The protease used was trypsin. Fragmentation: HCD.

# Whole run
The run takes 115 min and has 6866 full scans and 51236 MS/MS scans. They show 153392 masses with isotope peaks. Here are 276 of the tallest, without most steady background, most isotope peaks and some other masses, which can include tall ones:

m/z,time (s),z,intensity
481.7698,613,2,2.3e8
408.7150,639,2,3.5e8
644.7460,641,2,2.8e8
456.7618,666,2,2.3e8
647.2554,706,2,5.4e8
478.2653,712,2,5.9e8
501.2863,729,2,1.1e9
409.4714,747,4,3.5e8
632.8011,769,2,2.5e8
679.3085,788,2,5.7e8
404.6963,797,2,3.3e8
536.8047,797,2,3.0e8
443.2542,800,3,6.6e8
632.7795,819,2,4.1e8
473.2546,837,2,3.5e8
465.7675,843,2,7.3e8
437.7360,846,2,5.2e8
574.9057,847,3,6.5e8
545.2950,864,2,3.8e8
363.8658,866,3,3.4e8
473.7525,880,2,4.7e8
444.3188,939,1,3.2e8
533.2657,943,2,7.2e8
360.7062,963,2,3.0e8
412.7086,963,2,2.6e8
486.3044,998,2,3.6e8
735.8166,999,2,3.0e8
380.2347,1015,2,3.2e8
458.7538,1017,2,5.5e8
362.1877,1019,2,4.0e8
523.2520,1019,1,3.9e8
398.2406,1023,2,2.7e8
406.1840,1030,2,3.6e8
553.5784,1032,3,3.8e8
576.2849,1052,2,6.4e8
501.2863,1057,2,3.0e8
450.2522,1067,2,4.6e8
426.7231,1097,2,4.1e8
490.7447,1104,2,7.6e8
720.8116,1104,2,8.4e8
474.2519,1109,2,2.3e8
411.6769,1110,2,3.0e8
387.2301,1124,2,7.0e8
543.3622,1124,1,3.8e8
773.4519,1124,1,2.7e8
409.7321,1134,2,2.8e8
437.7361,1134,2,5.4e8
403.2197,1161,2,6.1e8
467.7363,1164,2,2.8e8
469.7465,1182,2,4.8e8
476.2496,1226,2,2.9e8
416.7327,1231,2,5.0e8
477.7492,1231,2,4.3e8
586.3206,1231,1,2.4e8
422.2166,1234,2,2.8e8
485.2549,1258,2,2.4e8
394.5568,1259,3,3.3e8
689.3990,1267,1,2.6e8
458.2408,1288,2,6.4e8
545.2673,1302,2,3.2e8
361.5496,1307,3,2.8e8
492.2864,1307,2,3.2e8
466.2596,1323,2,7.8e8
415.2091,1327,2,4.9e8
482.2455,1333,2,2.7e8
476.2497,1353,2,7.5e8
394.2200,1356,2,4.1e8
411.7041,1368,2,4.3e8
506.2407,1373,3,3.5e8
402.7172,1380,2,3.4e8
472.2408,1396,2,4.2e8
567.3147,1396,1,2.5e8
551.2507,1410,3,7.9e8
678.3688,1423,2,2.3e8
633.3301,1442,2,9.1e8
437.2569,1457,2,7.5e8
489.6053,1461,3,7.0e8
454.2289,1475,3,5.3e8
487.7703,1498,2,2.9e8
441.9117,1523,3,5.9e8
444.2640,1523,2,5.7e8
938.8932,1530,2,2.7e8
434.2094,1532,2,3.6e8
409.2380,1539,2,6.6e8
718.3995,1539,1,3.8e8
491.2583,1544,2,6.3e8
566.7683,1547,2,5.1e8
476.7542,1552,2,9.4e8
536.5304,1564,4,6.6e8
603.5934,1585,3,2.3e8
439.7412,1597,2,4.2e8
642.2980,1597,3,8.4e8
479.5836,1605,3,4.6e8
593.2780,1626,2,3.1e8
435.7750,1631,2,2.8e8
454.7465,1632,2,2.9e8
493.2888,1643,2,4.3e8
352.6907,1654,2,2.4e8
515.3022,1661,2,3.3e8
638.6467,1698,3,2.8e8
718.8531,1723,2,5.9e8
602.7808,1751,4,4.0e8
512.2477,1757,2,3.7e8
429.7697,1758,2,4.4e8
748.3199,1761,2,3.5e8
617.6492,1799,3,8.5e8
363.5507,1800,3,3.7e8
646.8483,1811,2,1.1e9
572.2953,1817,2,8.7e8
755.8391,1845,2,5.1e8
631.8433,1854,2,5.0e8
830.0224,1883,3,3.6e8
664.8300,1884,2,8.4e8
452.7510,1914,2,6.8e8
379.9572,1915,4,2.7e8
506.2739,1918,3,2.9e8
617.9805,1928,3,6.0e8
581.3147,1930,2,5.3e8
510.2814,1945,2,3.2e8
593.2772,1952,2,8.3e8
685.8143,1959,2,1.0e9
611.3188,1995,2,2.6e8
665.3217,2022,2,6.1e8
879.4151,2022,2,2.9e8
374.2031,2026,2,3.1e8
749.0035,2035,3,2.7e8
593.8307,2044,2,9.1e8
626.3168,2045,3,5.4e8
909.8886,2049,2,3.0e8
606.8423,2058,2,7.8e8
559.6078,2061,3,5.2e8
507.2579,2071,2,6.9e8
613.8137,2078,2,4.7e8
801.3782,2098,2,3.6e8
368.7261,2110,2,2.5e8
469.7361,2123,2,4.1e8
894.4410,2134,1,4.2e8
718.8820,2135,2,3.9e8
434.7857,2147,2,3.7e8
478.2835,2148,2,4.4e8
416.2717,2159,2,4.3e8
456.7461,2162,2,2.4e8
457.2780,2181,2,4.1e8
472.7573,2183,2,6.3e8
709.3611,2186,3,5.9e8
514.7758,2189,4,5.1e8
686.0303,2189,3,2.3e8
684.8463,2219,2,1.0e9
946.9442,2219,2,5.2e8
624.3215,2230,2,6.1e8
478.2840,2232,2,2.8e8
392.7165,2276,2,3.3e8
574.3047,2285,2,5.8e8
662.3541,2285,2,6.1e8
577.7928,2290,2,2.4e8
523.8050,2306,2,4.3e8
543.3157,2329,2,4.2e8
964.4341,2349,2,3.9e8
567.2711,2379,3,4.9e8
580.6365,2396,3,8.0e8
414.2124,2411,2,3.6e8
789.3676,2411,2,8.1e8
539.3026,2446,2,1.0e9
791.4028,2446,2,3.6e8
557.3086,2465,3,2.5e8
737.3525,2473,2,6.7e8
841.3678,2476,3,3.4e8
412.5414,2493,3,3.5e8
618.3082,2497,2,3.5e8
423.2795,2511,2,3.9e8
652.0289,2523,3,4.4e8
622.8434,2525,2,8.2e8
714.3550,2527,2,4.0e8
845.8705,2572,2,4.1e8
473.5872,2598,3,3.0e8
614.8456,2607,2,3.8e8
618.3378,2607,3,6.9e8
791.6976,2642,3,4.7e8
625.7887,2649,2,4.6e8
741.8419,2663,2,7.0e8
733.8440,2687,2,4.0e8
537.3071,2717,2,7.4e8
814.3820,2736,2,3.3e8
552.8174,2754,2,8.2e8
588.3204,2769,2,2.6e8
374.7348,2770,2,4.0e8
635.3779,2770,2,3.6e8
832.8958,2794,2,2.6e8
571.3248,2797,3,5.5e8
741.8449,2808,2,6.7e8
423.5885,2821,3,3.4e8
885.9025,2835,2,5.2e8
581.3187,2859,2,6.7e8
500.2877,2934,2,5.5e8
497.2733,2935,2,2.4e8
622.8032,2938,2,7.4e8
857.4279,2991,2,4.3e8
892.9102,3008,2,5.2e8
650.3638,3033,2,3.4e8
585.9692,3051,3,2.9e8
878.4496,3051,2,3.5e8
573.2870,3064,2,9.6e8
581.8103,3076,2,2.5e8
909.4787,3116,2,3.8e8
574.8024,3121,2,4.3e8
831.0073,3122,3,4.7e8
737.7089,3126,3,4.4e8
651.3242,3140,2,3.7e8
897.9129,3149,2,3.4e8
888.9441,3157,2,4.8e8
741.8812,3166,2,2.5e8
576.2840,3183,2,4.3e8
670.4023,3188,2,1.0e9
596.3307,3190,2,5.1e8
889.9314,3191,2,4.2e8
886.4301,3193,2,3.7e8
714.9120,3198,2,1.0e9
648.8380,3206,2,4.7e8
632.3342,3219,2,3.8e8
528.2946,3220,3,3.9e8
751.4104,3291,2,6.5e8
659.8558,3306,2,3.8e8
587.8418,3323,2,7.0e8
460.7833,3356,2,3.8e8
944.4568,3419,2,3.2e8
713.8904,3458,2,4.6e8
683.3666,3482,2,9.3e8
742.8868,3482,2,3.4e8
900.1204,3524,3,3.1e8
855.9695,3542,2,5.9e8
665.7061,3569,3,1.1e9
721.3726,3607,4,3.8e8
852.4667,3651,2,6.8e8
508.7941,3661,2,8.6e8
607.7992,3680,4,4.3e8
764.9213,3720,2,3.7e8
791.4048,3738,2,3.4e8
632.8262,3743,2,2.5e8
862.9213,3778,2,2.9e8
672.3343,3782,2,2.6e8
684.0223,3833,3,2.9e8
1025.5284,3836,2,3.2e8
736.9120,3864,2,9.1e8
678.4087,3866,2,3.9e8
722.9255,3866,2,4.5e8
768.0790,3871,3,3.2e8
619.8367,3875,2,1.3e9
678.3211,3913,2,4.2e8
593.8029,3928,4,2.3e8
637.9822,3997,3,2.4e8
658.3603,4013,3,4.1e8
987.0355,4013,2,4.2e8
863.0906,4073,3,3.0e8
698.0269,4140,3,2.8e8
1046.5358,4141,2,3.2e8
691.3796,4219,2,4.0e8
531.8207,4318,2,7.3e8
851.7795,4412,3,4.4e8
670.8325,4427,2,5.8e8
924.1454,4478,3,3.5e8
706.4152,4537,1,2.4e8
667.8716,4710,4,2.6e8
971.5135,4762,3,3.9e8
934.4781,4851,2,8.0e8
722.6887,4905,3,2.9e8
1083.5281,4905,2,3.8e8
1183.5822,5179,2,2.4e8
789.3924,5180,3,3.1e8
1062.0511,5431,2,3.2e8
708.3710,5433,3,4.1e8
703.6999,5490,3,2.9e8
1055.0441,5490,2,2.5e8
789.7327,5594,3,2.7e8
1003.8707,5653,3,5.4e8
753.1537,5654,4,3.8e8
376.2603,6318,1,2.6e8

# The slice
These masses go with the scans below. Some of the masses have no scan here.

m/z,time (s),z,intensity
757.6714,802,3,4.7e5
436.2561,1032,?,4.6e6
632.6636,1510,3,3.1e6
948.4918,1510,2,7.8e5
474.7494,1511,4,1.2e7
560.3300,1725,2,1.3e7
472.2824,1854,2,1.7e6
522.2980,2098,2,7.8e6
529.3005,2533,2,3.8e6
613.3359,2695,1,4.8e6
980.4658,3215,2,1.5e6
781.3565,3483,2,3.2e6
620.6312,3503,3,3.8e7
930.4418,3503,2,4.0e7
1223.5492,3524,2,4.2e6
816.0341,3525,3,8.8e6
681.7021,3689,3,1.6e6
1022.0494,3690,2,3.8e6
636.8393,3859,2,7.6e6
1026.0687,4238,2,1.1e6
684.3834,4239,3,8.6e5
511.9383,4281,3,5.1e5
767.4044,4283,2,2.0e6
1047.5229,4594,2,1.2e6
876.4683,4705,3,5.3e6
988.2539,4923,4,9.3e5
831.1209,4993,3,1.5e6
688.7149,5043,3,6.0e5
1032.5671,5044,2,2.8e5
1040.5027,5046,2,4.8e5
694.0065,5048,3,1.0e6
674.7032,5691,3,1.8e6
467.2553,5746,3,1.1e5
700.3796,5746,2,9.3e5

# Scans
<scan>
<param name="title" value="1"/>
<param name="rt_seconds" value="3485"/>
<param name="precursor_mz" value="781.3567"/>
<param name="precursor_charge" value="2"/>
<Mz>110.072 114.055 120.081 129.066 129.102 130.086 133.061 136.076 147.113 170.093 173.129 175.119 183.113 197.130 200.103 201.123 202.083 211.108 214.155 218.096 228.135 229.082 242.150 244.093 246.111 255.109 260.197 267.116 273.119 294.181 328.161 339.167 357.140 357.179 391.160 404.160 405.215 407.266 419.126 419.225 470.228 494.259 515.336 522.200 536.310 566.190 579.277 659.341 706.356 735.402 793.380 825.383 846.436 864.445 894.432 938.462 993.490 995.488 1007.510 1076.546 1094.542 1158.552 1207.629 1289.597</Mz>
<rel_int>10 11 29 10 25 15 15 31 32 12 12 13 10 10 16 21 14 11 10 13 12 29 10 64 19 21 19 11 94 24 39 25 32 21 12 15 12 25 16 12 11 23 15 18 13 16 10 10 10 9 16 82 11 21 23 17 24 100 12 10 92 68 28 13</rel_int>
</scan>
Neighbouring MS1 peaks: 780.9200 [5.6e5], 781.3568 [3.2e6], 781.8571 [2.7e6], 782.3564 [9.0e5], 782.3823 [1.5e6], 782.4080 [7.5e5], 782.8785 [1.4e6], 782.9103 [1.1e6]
Candidate: ASNMYGIGCEEFLK
Confidence in the match: near certain
Alternative assignments: none
Matched peaks: 120.081: imm(F) | 129.102: y1-H2O | 130.086: y1-NH3 | 136.076: imm(Y) | 147.113: y1 | 228.135: internal GIG | 255.109: b3-H2O | 260.197: y2 | 273.119: b3 | 404.160: b4 | 407.266: y3 | 419.126: internal GCEE | 536.310: y4 | 825.383: y7 | 938.462: y8 | 995.488: y9 | 1158.552: y10 | 1289.597: y11

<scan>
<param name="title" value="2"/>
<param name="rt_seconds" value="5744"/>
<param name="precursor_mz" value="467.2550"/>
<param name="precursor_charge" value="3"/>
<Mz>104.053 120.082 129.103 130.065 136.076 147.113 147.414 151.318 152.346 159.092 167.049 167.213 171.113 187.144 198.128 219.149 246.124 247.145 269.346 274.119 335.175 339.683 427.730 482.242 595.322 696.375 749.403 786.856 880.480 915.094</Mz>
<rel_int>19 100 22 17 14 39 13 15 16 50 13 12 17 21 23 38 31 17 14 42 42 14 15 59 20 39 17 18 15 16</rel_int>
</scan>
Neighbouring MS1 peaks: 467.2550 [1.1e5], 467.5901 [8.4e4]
Candidate: VFSWLATLFGMK
Confidence in the match: near certain
Alternative assignments: none
Matched peaks: 104.053: imm(M) | 120.082: imm(F) | 129.103: y1-H2O | 147.113: y1 | 159.092: imm(W) | 219.149: a2 | 246.124: internal SW-CO | 247.145: b2 | 274.119: internal SW | 335.175: y3 | 339.683: y6-H2O^2 | 482.242: y4 | 595.322: y5 | 696.375: y6 | 749.403: y7-H2O

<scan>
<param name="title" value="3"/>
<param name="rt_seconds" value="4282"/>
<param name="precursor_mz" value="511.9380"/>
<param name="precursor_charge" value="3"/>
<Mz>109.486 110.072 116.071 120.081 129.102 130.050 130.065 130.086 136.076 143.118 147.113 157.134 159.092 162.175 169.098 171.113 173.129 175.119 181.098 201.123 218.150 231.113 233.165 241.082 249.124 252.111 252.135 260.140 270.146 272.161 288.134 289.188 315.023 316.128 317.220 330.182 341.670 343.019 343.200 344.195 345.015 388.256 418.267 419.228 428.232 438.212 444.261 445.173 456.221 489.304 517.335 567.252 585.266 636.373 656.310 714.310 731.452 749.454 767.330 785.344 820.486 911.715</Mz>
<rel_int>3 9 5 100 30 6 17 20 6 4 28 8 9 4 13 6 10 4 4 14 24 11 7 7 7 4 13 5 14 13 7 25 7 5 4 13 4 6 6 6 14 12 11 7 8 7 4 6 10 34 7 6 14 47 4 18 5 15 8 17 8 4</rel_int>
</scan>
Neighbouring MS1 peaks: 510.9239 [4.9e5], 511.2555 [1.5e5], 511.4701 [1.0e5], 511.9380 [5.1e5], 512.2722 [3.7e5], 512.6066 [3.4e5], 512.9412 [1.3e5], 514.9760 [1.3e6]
Candidate: PATWEEALFTVAAK
Confidence in the match: near certain
Alternative assignments: none
Matched peaks: 120.081: imm(F) | 129.102: y1-H2O | 130.086: y1-NH3 | 143.118: internal VA-CO | 147.113: y1 | 159.092: imm(W) | 169.098: b2 | 171.113: internal VA | 201.123: y2-NH3 | 218.150: y2 | 231.113: internal FT-H2O | 249.124: internal FT | 252.135: b3-H2O | 260.140: internal TW-CO | 270.146: b3 | 272.161: y3-NH3 | 288.134: internal TW | 289.188: y3 | 316.128: internal WE | 343.200: internal TVAA | 388.256: y4 | 419.228: internal FTVA | 428.232: a4 | 438.212: b4-H2O | 445.173: internal WEE | 456.221: b4 | 489.304: y5 | 567.252: b5-H2O | 585.266: b5 | 636.373: y6 | 714.310: b6 | 731.452: y7-H2O | 749.454: y7 | 767.330: b7-H2O | 785.344: b7 | 820.486: y8

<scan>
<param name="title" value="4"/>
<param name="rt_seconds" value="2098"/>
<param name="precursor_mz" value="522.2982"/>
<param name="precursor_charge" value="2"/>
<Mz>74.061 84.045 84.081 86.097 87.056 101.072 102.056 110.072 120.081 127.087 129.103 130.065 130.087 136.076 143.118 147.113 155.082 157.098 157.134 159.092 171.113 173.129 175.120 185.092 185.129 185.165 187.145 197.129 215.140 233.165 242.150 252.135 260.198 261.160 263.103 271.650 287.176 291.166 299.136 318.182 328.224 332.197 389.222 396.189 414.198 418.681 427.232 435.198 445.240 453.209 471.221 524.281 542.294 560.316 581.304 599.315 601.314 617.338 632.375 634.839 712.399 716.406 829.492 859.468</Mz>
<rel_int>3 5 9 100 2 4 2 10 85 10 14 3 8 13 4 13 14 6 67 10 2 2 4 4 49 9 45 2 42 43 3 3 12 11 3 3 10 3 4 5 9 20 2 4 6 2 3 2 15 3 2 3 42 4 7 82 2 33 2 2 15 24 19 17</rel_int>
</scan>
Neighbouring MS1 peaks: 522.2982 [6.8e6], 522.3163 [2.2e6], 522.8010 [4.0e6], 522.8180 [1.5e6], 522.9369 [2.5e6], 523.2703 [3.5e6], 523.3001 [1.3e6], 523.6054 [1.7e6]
Candidate: AIFIGPPGSGK
Confidence in the match: near certain
Alternative assignments: none
Matched peaks: 84.081: imm(K-NH3) | 86.097: imm(L/I) | 120.081: imm(F) | 127.087: internal GP-CO | 129.103: y1-H2O | 130.087: y1-NH3 | 143.118: internal IG-CO | 147.113: y1 | 155.082: internal GP | 157.134: a2 | 171.113: internal IG | 185.129: b2 | 233.165: internal IF-CO | 252.135: internal GPP | 261.160: internal IF | 271.650: y6^2 | 291.166: y3 | 299.136: internal PGSG | 318.182: internal FIG | 332.197: b3 | 396.189: internal PPGSG | 427.232: y5-H2O | 445.240: y5 | 524.281: y6-H2O | 542.294: y6 | 581.304: y7-H2O | 599.315: y7 | 712.399: y8 | 859.468: y9

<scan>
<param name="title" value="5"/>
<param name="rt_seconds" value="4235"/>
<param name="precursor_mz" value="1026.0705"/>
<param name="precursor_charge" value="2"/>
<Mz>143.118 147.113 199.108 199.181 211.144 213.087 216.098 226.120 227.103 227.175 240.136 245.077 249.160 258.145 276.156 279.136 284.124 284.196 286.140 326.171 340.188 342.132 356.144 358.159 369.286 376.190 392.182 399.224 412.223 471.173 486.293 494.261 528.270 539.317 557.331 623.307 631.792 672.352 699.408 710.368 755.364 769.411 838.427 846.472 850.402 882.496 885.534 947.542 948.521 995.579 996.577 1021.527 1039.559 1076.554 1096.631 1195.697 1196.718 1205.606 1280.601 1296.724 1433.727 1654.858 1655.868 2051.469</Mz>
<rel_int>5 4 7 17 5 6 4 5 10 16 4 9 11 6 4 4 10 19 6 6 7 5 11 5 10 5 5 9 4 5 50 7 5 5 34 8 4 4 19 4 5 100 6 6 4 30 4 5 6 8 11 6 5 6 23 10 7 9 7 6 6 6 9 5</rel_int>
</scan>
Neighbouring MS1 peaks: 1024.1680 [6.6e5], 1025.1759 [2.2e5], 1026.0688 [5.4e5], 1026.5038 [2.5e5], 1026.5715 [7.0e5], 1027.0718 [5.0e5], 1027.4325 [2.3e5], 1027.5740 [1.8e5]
Candidate: LLGIDENTVTLLPDAPIEK
Confidence in the match: near certain
Alternative assignments: none
Matched peaks: 147.113: y1 | 199.181: a2 | 211.144: internal LP | 213.087: internal PD | 216.098: internal NT | 227.175: b2 | 245.077: internal DE | 258.145: y2-H2O | 276.156: y2 | 284.124: internal PDA | 284.196: b3 | 286.140: internal GID | 326.171: internal LPD | 340.188: internal PIE | 358.159: internal IDE | 399.224: internal LGID | 486.293: y4 | 494.261: internal PDAPI | 539.317: y5-H2O | 557.331: y5 | 623.307: internal PDAPIE | 672.352: y6 | 769.411: y7 | 838.427: b8-H2O | 882.496: y8 | 995.579: y9 | 1096.631: y10 | 1195.697: y11 | 1654.858: y15 | 1655.868: y15 13C

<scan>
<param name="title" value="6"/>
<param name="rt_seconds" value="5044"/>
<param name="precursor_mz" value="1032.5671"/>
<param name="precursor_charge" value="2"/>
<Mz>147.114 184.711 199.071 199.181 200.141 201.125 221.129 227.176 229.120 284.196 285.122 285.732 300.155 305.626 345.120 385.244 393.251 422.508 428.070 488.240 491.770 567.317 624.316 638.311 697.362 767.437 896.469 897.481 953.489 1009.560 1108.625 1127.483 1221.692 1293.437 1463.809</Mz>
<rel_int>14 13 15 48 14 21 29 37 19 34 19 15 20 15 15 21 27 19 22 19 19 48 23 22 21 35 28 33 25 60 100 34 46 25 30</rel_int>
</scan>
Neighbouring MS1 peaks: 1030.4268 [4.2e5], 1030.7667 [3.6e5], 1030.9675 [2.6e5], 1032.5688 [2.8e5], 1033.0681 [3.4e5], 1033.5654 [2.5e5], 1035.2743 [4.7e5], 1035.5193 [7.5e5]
Candidate: LLGESTNQIVLESISSFVK
Confidence in the match: near certain
Alternative assignments: none
Matched peaks: 147.114: y1 | 199.181: a2 | 201.125: internal SI | 227.176: b2 | 284.196: b3 | 300.155: internal LGE | 393.251: y3 | 567.317: y5 | 697.362: b7-H2O | 767.437: y7 | 896.469: y8 | 1009.560: y9 | 1108.625: y10 | 1221.692: y11 | 1463.809: y13

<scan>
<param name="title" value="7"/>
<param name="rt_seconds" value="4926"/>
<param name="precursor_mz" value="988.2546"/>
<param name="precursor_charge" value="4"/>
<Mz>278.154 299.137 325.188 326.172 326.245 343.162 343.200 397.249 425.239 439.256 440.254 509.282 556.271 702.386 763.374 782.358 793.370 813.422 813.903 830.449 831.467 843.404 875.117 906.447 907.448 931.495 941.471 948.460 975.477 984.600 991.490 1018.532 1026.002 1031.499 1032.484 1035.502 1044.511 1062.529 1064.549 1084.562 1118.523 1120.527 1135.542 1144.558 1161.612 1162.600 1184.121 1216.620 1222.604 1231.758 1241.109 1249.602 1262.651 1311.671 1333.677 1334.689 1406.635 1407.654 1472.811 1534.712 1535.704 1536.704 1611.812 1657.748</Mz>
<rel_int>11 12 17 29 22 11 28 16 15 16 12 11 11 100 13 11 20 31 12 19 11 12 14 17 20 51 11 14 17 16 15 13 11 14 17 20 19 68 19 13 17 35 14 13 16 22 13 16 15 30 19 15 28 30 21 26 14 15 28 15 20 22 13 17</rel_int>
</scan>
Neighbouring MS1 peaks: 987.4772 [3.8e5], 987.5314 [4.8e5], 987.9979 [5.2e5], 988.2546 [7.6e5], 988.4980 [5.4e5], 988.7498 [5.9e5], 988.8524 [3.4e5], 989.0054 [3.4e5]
Candidate: QTLISSGVAEDNLQTHFASSISAASVATVMTQPLDVMK via the M+2 peak
Confidence in the match: likely
Alternative assignments: QTLISSGVAEDN(+0.98)LQTHFASSISAASVATVMTQPLDVMK via the M+1 peak [long shot]
Either deamidation, or the instrument picked a heavier isotope.
Matched peaks for the first candidate: 278.154: y2 | 325.188: b3-H2O | 326.172: b3-NH3 | 343.162: internal DNL | 343.200: b3 | 425.239: internal PLDV | 439.256: b4-NH3 | 440.254: internal TQPL | 702.386: y6 | 813.422: y7-NH3 | 830.449: y7 | 931.495: y8 | 948.460: b18-NH3^2 | 991.490: b19-H2O^2 | 1018.532: y20^2 | 1035.502: b20-NH3^2 | 1044.511: y9-H2O | 1062.529: y9 | 1135.542: b22-NH3^2 | 1144.558: y10-NH3 | 1161.612: y10 | 1249.602: b25-H2O^2 | 1262.651: y11 | 1333.677: y12 | 1334.689: b27-H2O^2

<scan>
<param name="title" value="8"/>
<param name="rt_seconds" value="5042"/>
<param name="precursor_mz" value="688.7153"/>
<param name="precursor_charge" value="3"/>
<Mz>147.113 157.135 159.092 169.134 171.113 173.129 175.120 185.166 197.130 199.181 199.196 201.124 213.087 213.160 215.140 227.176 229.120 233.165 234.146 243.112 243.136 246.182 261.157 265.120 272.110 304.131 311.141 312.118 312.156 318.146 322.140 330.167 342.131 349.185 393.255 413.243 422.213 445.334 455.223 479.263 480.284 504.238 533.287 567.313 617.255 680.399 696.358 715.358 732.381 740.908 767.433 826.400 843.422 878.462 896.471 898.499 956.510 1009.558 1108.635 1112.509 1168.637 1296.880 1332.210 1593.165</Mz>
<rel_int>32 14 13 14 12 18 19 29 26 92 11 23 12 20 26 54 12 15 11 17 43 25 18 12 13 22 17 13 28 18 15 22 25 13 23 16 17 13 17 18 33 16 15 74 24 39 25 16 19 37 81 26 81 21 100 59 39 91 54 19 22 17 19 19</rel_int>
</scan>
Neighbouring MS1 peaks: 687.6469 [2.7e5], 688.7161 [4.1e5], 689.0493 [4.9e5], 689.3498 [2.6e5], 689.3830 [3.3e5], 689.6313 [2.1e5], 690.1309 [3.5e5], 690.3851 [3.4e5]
The same neutral mass as scan 6, at another charge and at about the same time. Shared peaks include scan 6's b2, y1, y3, y5, y7, y8, y9 and y10.
Candidate: LLGESTNQIVLESISSFVK
Confidence in the match: near certain
Alternative assignments: none
Matched peaks: 147.113: y1 | 171.113: internal LG | 173.129: internal SI-CO | 185.166: internal IV-CO | 197.130: y3^2 | 199.181: a2 | 201.124: internal SI | 213.160: internal IV | 215.140: internal LE-CO | 227.176: b2 | 243.112: internal NQ | 243.136: internal LE | 246.182: y2 | 304.131: internal SSF-H2O | 312.156: internal LES-H2O | 322.140: internal SSF | 330.167: internal LES | 393.255: y3 | 413.243: b4 | 480.284: y4 | 567.313: y5 | 680.399: y6 | 715.358: b7 | 767.433: y7 | 826.400: b8-NH3 | 843.422: b8 | 878.462: y8-H2O | 896.471: y8 | 956.510: b9 | 1009.558: y9 | 1108.635: y10

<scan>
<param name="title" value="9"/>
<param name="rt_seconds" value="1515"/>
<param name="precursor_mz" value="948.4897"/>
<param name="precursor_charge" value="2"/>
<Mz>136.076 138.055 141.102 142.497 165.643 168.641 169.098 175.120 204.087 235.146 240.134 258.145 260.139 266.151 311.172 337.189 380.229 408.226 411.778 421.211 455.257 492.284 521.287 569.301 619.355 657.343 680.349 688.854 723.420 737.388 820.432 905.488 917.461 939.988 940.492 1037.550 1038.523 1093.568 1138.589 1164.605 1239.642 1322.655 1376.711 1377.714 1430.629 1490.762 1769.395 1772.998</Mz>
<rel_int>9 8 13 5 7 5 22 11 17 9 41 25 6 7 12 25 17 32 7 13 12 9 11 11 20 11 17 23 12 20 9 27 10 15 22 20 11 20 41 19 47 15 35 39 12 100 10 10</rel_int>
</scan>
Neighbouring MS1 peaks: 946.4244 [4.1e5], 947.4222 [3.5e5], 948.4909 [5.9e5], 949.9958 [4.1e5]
Candidate: TGVYVHTTGQELGGHAIR
Confidence in the match: very likely
Alternative assignments: none
Matched peaks: 136.076: imm(Y) | 175.120: y1 | 240.134: b3-H2O | 258.145: b3 | 421.211: b4 | 657.343: b6 | 680.349: y13-NH3^2 | 688.854: y13^2 | 723.420: y7 | 939.988: prec-NH3^2 | 940.492: prec-NH3^2 13C | 1037.550: y10 | 1138.589: y11 | 1239.642: y12 | 1376.711: y13 | 1377.714: y13 13C

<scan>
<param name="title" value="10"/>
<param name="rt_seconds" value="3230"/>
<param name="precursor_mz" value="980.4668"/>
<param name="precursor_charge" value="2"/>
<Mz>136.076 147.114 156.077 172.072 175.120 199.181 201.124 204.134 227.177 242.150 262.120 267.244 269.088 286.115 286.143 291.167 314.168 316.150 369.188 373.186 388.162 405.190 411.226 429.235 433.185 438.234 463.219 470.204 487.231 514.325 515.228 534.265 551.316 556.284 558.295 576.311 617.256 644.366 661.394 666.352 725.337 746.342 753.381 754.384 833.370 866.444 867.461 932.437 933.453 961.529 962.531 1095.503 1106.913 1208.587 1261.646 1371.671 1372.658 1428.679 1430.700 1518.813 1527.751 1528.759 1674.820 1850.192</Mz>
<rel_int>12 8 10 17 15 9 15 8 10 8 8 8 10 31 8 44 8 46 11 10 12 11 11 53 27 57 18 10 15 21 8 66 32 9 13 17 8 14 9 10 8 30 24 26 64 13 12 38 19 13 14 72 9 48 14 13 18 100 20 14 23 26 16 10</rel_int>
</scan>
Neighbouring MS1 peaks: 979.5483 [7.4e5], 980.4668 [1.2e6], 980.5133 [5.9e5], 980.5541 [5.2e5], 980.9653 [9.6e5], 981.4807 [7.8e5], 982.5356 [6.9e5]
Candidate: NGNFVGYLYVSPDGNTSR
Confidence in the match: near certain
Alternative assignments: none
Matched peaks: 136.076: imm(Y) | 172.072: b2 | 175.120: y1 | 262.120: internal NF | 269.088: b3-NH3 | 286.115: b3 | 405.190: a4 | 433.185: b4 | 515.228: b5-NH3 | 534.265: y5 | 746.342: y7 | 833.370: y8 | 932.437: y9 | 1095.503: y10 | 1208.587: y11 | 1371.671: y12 | 1428.679: y13 | 1527.751: y14 | 1528.759: y14 13C | 1674.820: y15

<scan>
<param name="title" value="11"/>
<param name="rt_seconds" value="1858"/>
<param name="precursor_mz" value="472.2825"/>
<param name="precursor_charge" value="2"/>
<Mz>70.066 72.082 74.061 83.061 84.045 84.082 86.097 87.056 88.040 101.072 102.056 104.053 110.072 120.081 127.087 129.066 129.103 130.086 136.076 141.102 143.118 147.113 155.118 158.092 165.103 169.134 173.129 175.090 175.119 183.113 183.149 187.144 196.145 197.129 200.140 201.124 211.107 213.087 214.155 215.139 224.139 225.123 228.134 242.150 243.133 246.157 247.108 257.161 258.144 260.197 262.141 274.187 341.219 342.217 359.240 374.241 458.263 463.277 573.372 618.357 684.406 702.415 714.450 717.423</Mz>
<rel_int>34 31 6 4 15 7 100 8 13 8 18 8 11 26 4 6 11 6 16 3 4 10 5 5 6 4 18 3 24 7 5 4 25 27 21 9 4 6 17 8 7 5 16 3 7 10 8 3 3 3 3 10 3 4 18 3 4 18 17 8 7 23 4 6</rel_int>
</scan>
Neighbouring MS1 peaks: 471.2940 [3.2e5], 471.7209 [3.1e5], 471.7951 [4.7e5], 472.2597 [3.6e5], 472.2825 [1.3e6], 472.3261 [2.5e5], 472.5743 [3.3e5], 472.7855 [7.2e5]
Candidate: QIETILAR
Confidence in the match: near certain
Alternative assignments: none
Matched peaks: 74.061: imm(T) | 84.045: imm(E-H2O) | 86.097: imm(L/I) | 101.072: a1 | 102.056: imm(E) | 158.092: y1-NH3 | 175.119: y1 | 214.155: a2 | 224.139: b2-H2O | 225.123: b2-NH3 | 242.150: b2 | 246.157: y2 | 342.217: y3-NH3 | 359.240: y3 | 463.277: prec-H2O^2 | 573.372: y5 | 684.406: y6-H2O | 702.415: y6

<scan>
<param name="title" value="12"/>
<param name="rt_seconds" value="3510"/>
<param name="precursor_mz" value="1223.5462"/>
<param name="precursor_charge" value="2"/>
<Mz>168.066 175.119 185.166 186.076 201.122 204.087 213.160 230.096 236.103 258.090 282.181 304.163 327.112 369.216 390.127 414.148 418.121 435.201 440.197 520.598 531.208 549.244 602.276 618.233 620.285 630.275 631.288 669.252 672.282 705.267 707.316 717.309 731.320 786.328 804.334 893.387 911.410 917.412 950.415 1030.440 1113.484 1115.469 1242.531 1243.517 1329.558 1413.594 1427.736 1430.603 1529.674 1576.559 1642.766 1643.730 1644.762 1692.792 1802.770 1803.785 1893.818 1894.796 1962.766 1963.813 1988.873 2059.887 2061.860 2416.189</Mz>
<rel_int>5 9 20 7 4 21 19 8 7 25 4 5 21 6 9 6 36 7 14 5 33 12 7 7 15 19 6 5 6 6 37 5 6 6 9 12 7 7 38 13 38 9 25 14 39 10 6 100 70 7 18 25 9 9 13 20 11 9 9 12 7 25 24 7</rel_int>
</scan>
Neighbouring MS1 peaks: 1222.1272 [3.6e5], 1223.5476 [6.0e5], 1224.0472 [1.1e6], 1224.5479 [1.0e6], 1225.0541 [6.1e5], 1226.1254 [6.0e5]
Candidate: LVSSPC(+57.02)C(+57.02)IVTSEYGWSANMER
Confidence in the match: near certain
Alternative assignments: none
Matched peaks: 175.119: y1 | 185.166: a2 | 201.122: internal VT | 213.160: b2 | 230.096: internal PC(+57.02)-CO | 258.090: internal PC(+57.02) | 282.181: b3-H2O | 304.163: y2 | 369.216: b4-H2O | 418.121: internal PC(+57.02)C(+57.02) | 435.201: y3 | 531.208: internal PC(+57.02)C(+57.02)I | 549.244: y4 | 602.276: y5-H2O | 620.285: y5 | 630.275: internal PC(+57.02)C(+57.02)IV | 707.316: y6 | 731.320: internal PC(+57.02)C(+57.02)IVT | 786.328: b7-H2O | 804.334: b7 | 893.387: y7 | 917.412: b8 | 950.415: y8 | 1030.440: y17^2 | 1113.484: y9 | 1242.531: y10 | 1329.558: y11 | 1413.594: y12-NH3 | 1430.603: y12 | 1529.674: y13 | 1642.766: y14 | 1802.770: y15 | 1803.785: y15 13C | 2059.887: y17

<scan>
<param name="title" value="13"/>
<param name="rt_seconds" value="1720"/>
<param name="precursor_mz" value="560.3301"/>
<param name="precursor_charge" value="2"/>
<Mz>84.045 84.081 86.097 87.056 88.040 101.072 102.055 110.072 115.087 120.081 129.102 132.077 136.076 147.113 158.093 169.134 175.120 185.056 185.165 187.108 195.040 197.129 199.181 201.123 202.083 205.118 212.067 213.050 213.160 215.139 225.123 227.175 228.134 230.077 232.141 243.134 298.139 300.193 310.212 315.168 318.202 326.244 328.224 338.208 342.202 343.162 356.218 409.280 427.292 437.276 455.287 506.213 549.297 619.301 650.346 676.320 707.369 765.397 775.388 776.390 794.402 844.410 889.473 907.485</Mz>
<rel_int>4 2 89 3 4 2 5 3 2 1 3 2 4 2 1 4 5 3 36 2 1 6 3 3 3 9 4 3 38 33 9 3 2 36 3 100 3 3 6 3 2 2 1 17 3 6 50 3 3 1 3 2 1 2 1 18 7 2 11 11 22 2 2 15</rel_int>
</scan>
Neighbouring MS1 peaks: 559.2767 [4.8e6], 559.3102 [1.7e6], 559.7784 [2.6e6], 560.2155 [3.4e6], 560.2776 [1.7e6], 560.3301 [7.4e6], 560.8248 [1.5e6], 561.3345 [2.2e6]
Candidate: none found
Several fragments fit a peptide of similar m/z: DNIVGLNC(+57.02)GR [z=2] - 175.120: y1 | 230.077: b2 | 232.141: y2 | 343.162: b3 | 506.213: y4 | 619.301: y5 | 676.320: y6 | 775.388: y7

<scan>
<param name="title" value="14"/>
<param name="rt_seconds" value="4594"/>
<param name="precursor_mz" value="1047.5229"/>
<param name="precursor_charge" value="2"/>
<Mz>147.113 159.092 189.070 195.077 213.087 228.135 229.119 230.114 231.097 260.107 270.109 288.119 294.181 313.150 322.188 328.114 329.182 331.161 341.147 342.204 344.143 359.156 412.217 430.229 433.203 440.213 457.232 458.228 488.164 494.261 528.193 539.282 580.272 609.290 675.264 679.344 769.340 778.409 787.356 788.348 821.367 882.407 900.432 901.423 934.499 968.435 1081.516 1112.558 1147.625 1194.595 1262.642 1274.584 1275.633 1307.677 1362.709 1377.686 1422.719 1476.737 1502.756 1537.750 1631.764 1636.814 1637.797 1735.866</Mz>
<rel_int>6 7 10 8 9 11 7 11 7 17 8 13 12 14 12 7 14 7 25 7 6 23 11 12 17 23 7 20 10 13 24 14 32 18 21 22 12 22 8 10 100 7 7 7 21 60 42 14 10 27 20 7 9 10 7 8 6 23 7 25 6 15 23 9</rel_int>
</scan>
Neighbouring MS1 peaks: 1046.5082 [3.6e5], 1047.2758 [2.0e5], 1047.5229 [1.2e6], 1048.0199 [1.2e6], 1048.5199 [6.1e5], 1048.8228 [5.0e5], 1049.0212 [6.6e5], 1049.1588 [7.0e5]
Candidate: ETGAVVDDLIIFPDDAEFK
Confidence in the match: near certain
Alternative assignments: none
Matched peaks: 147.113: y1 | 213.087: b2-H2O | 228.135: internal GAV | 229.119: internal DL | 230.114: internal TGA | 231.097: b2 | 270.109: b3-H2O | 288.119: b3 | 294.181: y2 | 328.114: internal PDD | 329.182: internal TGAV | 331.161: a4 | 341.147: b4-H2O | 342.204: internal DLI | 344.143: internal DDL | 359.156: b4 | 430.229: a5 | 440.213: b5-H2O | 457.232: internal DDLI | 458.228: b5 | 494.261: y4 | 528.193: internal PDDAE | 539.282: b6-H2O | 609.290: y5 | 675.264: internal PDDAEF | 769.340: b8-H2O | 787.356: b8 | 821.367: y7 | 882.407: b9-H2O | 900.432: b9 | 968.435: y8 | 1081.516: y9 | 1194.595: y10 | 1307.677: y11 | 1422.719: y12 | 1537.750: y13 | 1636.814: y14 | 1735.866: y15

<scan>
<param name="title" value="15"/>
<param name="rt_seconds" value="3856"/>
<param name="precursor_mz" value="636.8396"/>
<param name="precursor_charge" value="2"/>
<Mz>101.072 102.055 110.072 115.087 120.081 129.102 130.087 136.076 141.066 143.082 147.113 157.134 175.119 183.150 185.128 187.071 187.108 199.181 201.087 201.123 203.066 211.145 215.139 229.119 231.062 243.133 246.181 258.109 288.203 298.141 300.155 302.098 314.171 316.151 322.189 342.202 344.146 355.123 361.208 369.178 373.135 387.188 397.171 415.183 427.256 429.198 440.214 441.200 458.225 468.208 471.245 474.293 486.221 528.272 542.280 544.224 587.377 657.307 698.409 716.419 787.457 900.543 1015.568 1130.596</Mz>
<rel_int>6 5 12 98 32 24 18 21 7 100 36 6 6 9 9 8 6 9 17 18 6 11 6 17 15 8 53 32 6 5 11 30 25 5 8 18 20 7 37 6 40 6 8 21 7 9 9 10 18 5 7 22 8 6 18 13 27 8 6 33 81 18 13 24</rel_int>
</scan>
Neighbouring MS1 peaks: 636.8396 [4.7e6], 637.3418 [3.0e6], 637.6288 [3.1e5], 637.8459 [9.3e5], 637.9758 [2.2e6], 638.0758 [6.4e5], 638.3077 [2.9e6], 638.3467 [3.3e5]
Candidate: AADDLAELLDVK
Confidence in the match: near certain
Alternative assignments: none
Matched peaks: 102.055: imm(E) | 115.087: a2 | 129.102: y1-H2O | 130.087: y1-NH3 | 143.082: b2 | 147.113: y1 | 157.134: internal LA-CO | 185.128: internal LA | 187.071: internal AD | 201.087: internal AE | 201.123: internal DL-CO | 203.066: internal DD-CO | 215.139: internal EL-CO | 229.119: internal DL | 231.062: internal DD | 243.133: internal EL | 246.181: y2 | 258.109: b3 | 300.155: internal DLA | 302.098: internal ADD | 314.171: internal LAE | 342.202: internal LLD | 344.146: internal DDL | 355.123: b4-H2O | 361.208: y3 | 373.135: b4 | 415.183: internal ADDL | 427.256: internal LAEL | 429.198: internal DLAE | 458.225: a5 | 468.208: b5-H2O | 471.245: internal ELLD | 474.293: y4 | 486.221: b5 | 587.377: y5 | 698.409: y6-H2O | 716.419: y6 | 787.457: y7 | 900.543: y8 | 1015.568: y9 | 1130.596: y10

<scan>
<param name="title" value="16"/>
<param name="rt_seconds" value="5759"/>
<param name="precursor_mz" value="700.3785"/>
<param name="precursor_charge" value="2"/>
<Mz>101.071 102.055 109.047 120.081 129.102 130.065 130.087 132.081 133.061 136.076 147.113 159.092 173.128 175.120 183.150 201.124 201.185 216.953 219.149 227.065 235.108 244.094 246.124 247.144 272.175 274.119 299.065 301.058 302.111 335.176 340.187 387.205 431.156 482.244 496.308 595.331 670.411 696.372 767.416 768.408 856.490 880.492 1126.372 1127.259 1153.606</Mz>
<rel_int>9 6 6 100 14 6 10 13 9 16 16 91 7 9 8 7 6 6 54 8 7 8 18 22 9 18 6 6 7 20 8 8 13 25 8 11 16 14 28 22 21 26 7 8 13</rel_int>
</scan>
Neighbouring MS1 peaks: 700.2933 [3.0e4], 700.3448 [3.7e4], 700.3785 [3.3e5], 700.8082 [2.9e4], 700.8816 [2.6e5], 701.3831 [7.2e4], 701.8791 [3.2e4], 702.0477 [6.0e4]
Same neutral mass as scan 2, at another charge and at about the same time. Recurring here: that scan's b2, y1, y3, y4, y5 and y6.
Candidate: VFSWLATLFGMK
Confidence in the match: near certain
Alternative assignments: none
Matched peaks: 120.081: imm(F) | 129.102: y1-H2O | 130.087: y1-NH3 | 147.113: y1 | 159.092: imm(W) | 219.149: a2 | 235.108: internal FS | 246.124: internal SW-CO | 247.144: b2 | 274.119: internal SW | 335.176: y3 | 387.205: internal SWL | 482.244: y4 | 595.331: y5 | 696.372: y6 | 767.416: y7 | 880.492: y8 | 1153.606: y10

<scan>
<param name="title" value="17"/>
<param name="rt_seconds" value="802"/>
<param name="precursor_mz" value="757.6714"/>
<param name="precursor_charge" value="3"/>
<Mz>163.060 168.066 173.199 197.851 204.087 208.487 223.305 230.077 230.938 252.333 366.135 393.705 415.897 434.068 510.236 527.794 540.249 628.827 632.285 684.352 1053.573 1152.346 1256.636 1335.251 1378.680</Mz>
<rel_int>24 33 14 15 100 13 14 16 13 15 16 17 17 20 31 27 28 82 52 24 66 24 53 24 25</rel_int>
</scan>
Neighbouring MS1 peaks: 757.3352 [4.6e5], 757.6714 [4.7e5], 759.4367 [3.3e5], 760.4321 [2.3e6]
Candidate: none found

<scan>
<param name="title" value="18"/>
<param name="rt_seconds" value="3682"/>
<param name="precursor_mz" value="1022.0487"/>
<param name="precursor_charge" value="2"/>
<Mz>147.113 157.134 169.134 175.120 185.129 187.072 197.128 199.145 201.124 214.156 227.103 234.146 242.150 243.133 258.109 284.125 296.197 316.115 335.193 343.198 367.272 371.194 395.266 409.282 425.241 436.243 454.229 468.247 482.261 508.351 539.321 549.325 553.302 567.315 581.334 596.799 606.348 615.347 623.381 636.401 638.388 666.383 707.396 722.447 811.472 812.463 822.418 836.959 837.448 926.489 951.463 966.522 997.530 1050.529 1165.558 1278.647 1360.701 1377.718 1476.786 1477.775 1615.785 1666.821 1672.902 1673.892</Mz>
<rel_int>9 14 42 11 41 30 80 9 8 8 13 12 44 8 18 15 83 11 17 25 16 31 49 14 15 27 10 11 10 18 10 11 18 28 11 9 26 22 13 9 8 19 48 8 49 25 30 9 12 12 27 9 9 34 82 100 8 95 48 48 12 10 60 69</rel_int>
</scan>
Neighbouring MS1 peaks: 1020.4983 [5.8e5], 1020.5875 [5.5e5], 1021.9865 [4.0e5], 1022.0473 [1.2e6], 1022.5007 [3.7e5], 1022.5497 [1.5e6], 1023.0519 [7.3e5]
Candidate: LAGEPVVVLDVEDTGLTTSK
Confidence in the match: near certain
Alternative assignments: none
Matched peaks: 147.113: y1 | 157.134: a2 | 169.134: internal PV-CO | 185.129: b2 | 197.128: internal PV | 199.145: internal VV | 214.156: a3 | 227.103: internal EP | 234.146: y2 | 242.150: b3 | 258.109: internal AGE | 284.125: internal GEP | 296.197: internal PVV | 335.193: y3 | 343.198: a4 | 371.194: b4 | 395.266: internal PVVV | 425.241: internal EPVV | 436.243: y4 | 468.247: b5 | 508.351: internal PVVVL | 539.321: a6 | 549.325: y5 | 567.315: b6 | 606.348: y6 | 623.381: internal PVVVLD | 638.388: a7 | 666.383: b7 | 707.396: y7 | 822.418: y8 | 836.959: y16^2 | 951.463: y9 | 1050.529: y10 | 1165.558: y11 | 1278.647: y12 | 1360.701: y13-NH3 | 1377.718: y13 | 1476.786: y14 | 1672.902: y16 | 1673.892: y16 13C
Probable second peptide in the scan: GEELMEDELADPVPEITR [z=2] - 175.120: y1 | 187.072: b2 | 316.115: b3 | 615.347: y5 | 811.472: y7 | 997.530: y9

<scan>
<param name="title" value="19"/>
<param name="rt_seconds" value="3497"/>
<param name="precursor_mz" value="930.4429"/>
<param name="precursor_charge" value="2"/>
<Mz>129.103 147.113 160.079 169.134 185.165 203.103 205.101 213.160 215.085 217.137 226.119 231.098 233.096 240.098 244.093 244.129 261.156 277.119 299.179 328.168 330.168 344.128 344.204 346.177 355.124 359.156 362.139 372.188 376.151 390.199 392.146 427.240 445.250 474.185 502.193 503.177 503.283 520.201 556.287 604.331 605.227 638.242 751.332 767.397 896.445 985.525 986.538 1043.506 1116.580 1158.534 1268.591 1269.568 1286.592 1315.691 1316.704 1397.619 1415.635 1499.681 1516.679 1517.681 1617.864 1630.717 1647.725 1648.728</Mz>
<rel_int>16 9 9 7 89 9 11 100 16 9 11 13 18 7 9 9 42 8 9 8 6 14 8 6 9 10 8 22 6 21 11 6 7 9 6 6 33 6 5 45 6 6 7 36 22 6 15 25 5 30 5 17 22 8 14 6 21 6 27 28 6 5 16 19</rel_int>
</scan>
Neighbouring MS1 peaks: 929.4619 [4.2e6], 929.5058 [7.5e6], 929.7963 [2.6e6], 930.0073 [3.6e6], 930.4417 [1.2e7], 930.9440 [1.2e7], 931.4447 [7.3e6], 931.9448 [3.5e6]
Candidate: VLMTEQDFEYTLENK
Confidence in the match: near certain
Alternative assignments: none
Matched peaks: 129.103: y1-H2O | 147.113: y1 | 185.165: a2 | 203.103: internal TE-CO | 205.101: internal MT-CO | 213.160: b2 | 215.085: internal MT-H2O | 231.098: internal TE | 233.096: internal MT | 244.093: internal QD | 244.129: y2-NH3 | 261.156: y2 | 277.119: internal FE | 328.168: internal LMT-H2O | 344.128: internal MTE-H2O | 344.204: b3 | 346.177: internal LMT | 359.156: internal TEQ | 362.139: internal MTE | 372.188: y3-H2O | 390.199: y3 | 392.146: internal DFE | 427.240: b4-H2O | 445.250: b4 | 474.185: internal TEQD | 503.283: y4 | 520.201: internal EQDF | 604.331: y5 | 767.397: y6 | 896.445: y7 | 1043.506: y8 | 1158.534: y9 | 1268.591: y10-H2O | 1269.568: y10-NH3 | 1286.592: y10 | 1397.619: y11-H2O | 1415.635: y11 | 1516.679: y12 | 1517.681: y12 13C | 1647.725: y13 | 1648.728: y13 13C

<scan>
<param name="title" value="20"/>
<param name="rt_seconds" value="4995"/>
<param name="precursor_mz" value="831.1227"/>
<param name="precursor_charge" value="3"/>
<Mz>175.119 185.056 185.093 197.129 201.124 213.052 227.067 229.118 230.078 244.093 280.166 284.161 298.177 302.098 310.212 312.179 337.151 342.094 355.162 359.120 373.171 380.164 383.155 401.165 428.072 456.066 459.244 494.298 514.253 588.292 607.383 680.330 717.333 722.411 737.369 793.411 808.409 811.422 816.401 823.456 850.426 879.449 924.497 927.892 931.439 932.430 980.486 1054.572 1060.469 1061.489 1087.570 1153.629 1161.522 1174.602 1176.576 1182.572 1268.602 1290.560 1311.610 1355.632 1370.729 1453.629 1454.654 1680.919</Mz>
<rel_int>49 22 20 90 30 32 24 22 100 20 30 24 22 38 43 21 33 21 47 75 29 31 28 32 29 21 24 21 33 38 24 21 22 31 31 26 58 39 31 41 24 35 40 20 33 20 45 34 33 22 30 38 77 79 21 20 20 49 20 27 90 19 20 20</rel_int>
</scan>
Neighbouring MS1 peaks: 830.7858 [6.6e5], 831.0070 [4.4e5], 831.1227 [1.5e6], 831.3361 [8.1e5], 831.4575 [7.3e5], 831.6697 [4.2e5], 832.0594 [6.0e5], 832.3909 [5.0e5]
Candidate: EDGVLPSIPVLPVSYTTGYEILK via the M+1 peak
Confidence in the match: very likely
Alternative assignments: none
Matched peaks: 227.067: b2-H2O | 280.166: internal LPS-H2O | 284.161: internal PVS | 298.177: internal LPS | 302.098: b3 | 310.212: internal VLP | 373.171: a4 | 383.155: b4-H2O | 401.165: b4 | 494.298: internal PSIPV | 514.253: b5 | 607.383: internal PSIPVL | 680.330: b7-H2O | 722.411: y6 | 793.411: b8-H2O | 811.422: b8 | 823.456: y7 | 924.497: y8 | 1087.570: y9 | 1174.602: y10 | 1370.729: y12

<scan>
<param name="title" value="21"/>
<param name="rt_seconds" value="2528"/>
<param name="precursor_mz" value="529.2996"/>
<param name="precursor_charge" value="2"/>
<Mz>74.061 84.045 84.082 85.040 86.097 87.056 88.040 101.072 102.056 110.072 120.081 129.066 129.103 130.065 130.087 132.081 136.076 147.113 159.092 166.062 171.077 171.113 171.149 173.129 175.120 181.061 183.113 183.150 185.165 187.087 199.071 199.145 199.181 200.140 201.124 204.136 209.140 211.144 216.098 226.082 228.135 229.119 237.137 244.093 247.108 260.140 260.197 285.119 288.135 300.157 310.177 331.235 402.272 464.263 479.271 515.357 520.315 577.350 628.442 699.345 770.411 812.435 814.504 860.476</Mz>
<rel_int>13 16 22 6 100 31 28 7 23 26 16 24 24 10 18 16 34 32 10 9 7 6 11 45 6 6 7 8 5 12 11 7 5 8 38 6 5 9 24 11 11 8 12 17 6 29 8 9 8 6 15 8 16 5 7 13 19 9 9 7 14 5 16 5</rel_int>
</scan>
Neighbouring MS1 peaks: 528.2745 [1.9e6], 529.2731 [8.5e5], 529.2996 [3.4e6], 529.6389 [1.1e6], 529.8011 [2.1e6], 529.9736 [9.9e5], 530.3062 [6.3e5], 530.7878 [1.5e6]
Candidate: NEGELIAALK
Confidence in the match: near certain
Alternative assignments: none
Matched peaks: 84.045: imm(E-H2O) | 84.082: imm(K-NH3) | 86.097: imm(L/I) | 87.056: a1 | 102.056: imm(E) | 129.103: y1-H2O | 130.087: y1-NH3 | 147.113: y1 | 216.098: a2 | 226.082: b2-H2O | 244.093: b2 | 260.197: y2 | 300.157: internal GEL | 331.235: y3 | 402.272: y4 | 515.357: y5 | 628.442: y6 | 814.504: y8

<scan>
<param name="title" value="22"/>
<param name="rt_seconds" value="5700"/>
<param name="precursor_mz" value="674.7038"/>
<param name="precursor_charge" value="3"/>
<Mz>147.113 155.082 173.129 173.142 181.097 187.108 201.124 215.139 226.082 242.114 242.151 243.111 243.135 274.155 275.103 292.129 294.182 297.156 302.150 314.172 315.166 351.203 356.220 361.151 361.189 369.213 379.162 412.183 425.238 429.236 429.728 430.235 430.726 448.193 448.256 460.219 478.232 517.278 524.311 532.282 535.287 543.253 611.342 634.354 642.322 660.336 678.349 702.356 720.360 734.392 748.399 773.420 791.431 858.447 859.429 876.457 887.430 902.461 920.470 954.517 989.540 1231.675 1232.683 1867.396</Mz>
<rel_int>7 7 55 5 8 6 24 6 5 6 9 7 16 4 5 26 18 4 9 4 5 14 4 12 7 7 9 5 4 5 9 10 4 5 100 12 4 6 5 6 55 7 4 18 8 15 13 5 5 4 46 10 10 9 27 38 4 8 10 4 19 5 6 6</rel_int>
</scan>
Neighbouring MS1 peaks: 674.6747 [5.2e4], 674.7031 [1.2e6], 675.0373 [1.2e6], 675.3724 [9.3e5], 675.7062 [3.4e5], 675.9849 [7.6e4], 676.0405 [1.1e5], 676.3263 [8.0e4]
Candidate: TVYQSVIELLQNVSPGFK
Confidence in the match: near certain
Alternative assignments: none
Matched peaks: 147.113: y1 | 155.082: internal PG | 173.129: a2 | 187.108: internal SV | 201.124: b2 | 215.139: internal IE-CO | 242.114: internal SPG | 242.151: internal LQ | 243.111: internal QN | 243.135: internal IE | 292.129: internal YQ | 294.182: y2 | 297.156: internal QSV-H2O | 302.150: internal PGF | 315.166: internal QSV | 351.203: y3 | 356.220: internal IEL | 361.151: internal YQS-H2O | 379.162: internal YQS | 429.236: internal SVIE | 429.728: y8-H2O^2 | 448.256: y4 | 478.232: internal VYQS | 517.278: y5-H2O | 535.287: y5 | 634.354: y6 | 660.336: b6-H2O | 678.349: b6 | 748.399: y7 | 773.420: b7-H2O | 791.431: b7 | 858.447: y8-H2O | 859.429: y8-NH3 | 876.457: y8 | 902.461: b8-H2O | 920.470: b8 | 989.540: y9 | 1231.675: y11 | 1232.683: y11 13C

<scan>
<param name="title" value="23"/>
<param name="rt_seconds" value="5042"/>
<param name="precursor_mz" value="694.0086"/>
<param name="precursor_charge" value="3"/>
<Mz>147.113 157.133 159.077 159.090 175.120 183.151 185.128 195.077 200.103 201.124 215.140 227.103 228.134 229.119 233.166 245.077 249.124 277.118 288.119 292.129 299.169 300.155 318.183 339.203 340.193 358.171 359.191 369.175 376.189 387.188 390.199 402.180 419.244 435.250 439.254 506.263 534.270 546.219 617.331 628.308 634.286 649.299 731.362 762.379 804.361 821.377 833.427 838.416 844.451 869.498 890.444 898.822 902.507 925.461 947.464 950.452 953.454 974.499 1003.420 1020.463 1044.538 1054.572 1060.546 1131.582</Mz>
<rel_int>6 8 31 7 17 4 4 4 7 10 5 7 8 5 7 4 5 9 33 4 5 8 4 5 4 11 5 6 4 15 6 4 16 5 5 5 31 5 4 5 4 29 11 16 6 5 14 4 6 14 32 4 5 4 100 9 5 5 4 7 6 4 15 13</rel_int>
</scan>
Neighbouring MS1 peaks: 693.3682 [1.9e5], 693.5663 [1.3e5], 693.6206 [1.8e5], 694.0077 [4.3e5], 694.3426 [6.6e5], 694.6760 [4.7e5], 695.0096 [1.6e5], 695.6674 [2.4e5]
Candidate: SAEVFESAQAIGGALDDLMR
Confidence in the match: near certain
Alternative assignments: none
Matched peaks: 157.133: internal AI-CO | 159.077: b2 | 175.120: y1 | 185.128: internal AI | 200.103: internal AQ | 201.124: internal EV-CO | 228.134: internal IGG | 229.119: internal EV | 249.124: internal FE-CO | 277.118: internal FE | 288.119: b3 | 300.155: internal AEV | 358.171: internal SAQA | 359.191: a4 | 369.175: b4-H2O | 376.189: internal EVF | 387.188: b4 | 419.244: y3 | 534.270: y4 | 649.299: y5 | 762.379: y6 | 821.377: b8 | 833.427: y7 | 838.416: y16-H2O^2 | 890.444: y8 | 947.464: y9 | 1020.463: b10 | 1060.546: y10 | 1131.582: y11

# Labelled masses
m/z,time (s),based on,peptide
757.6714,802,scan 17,unknown
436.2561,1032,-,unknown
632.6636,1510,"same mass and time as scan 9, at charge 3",TGVYVHTTGQELGGHAIR
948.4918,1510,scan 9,TGVYVHTTGQELGGHAIR
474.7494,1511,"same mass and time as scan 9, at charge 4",TGVYVHTTGQELGGHAIR
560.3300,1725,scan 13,unknown
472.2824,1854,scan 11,QIETILAR
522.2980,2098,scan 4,AIFIGPPGSGK
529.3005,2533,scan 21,NEGELIAALK
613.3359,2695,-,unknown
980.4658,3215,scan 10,NGNFVGYLYVSPDGNTSR
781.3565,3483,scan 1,ASNMYGIGCEEFLK
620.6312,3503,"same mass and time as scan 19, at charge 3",VLMTEQDFEYTLENK
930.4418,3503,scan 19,VLMTEQDFEYTLENK
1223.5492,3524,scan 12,LVSSPC(+57.02)C(+57.02)IVTSEYGWSANMER
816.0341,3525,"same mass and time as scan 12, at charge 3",LVSSPC(+57.02)C(+57.02)IVTSEYGWSANMER
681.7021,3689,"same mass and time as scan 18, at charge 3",LAGEPVVVLDVEDTGLTTSK
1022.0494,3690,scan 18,LAGEPVVVLDVEDTGLTTSK
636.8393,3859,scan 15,AADDLAELLDVK
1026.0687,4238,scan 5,LLGIDENTVTLLPDAPIEK
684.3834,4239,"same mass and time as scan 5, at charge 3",LLGIDENTVTLLPDAPIEK
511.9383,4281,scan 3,PATWEEALFTVAAK
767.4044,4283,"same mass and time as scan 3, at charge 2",PATWEEALFTVAAK
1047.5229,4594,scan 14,ETGAVVDDLIIFPDDAEFK
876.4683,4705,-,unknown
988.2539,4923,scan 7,QTLISSGVAEDNLQTHFASSISAASVATVMTQPLDVMK via the M+2 peak (uncertain)
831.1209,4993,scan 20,EDGVLPSIPVLPVSYTTGYEILK via the M+1 peak
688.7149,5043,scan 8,LLGESTNQIVLESISSFVK
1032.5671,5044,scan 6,LLGESTNQIVLESISSFVK
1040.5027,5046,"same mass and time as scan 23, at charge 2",SAEVFESAQAIGGALDDLMR
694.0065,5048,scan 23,SAEVFESAQAIGGALDDLMR
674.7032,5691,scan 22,TVYQSVIELLQNVSPGFK
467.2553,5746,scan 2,VFSWLATLFGMK
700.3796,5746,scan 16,VFSWLATLFGMK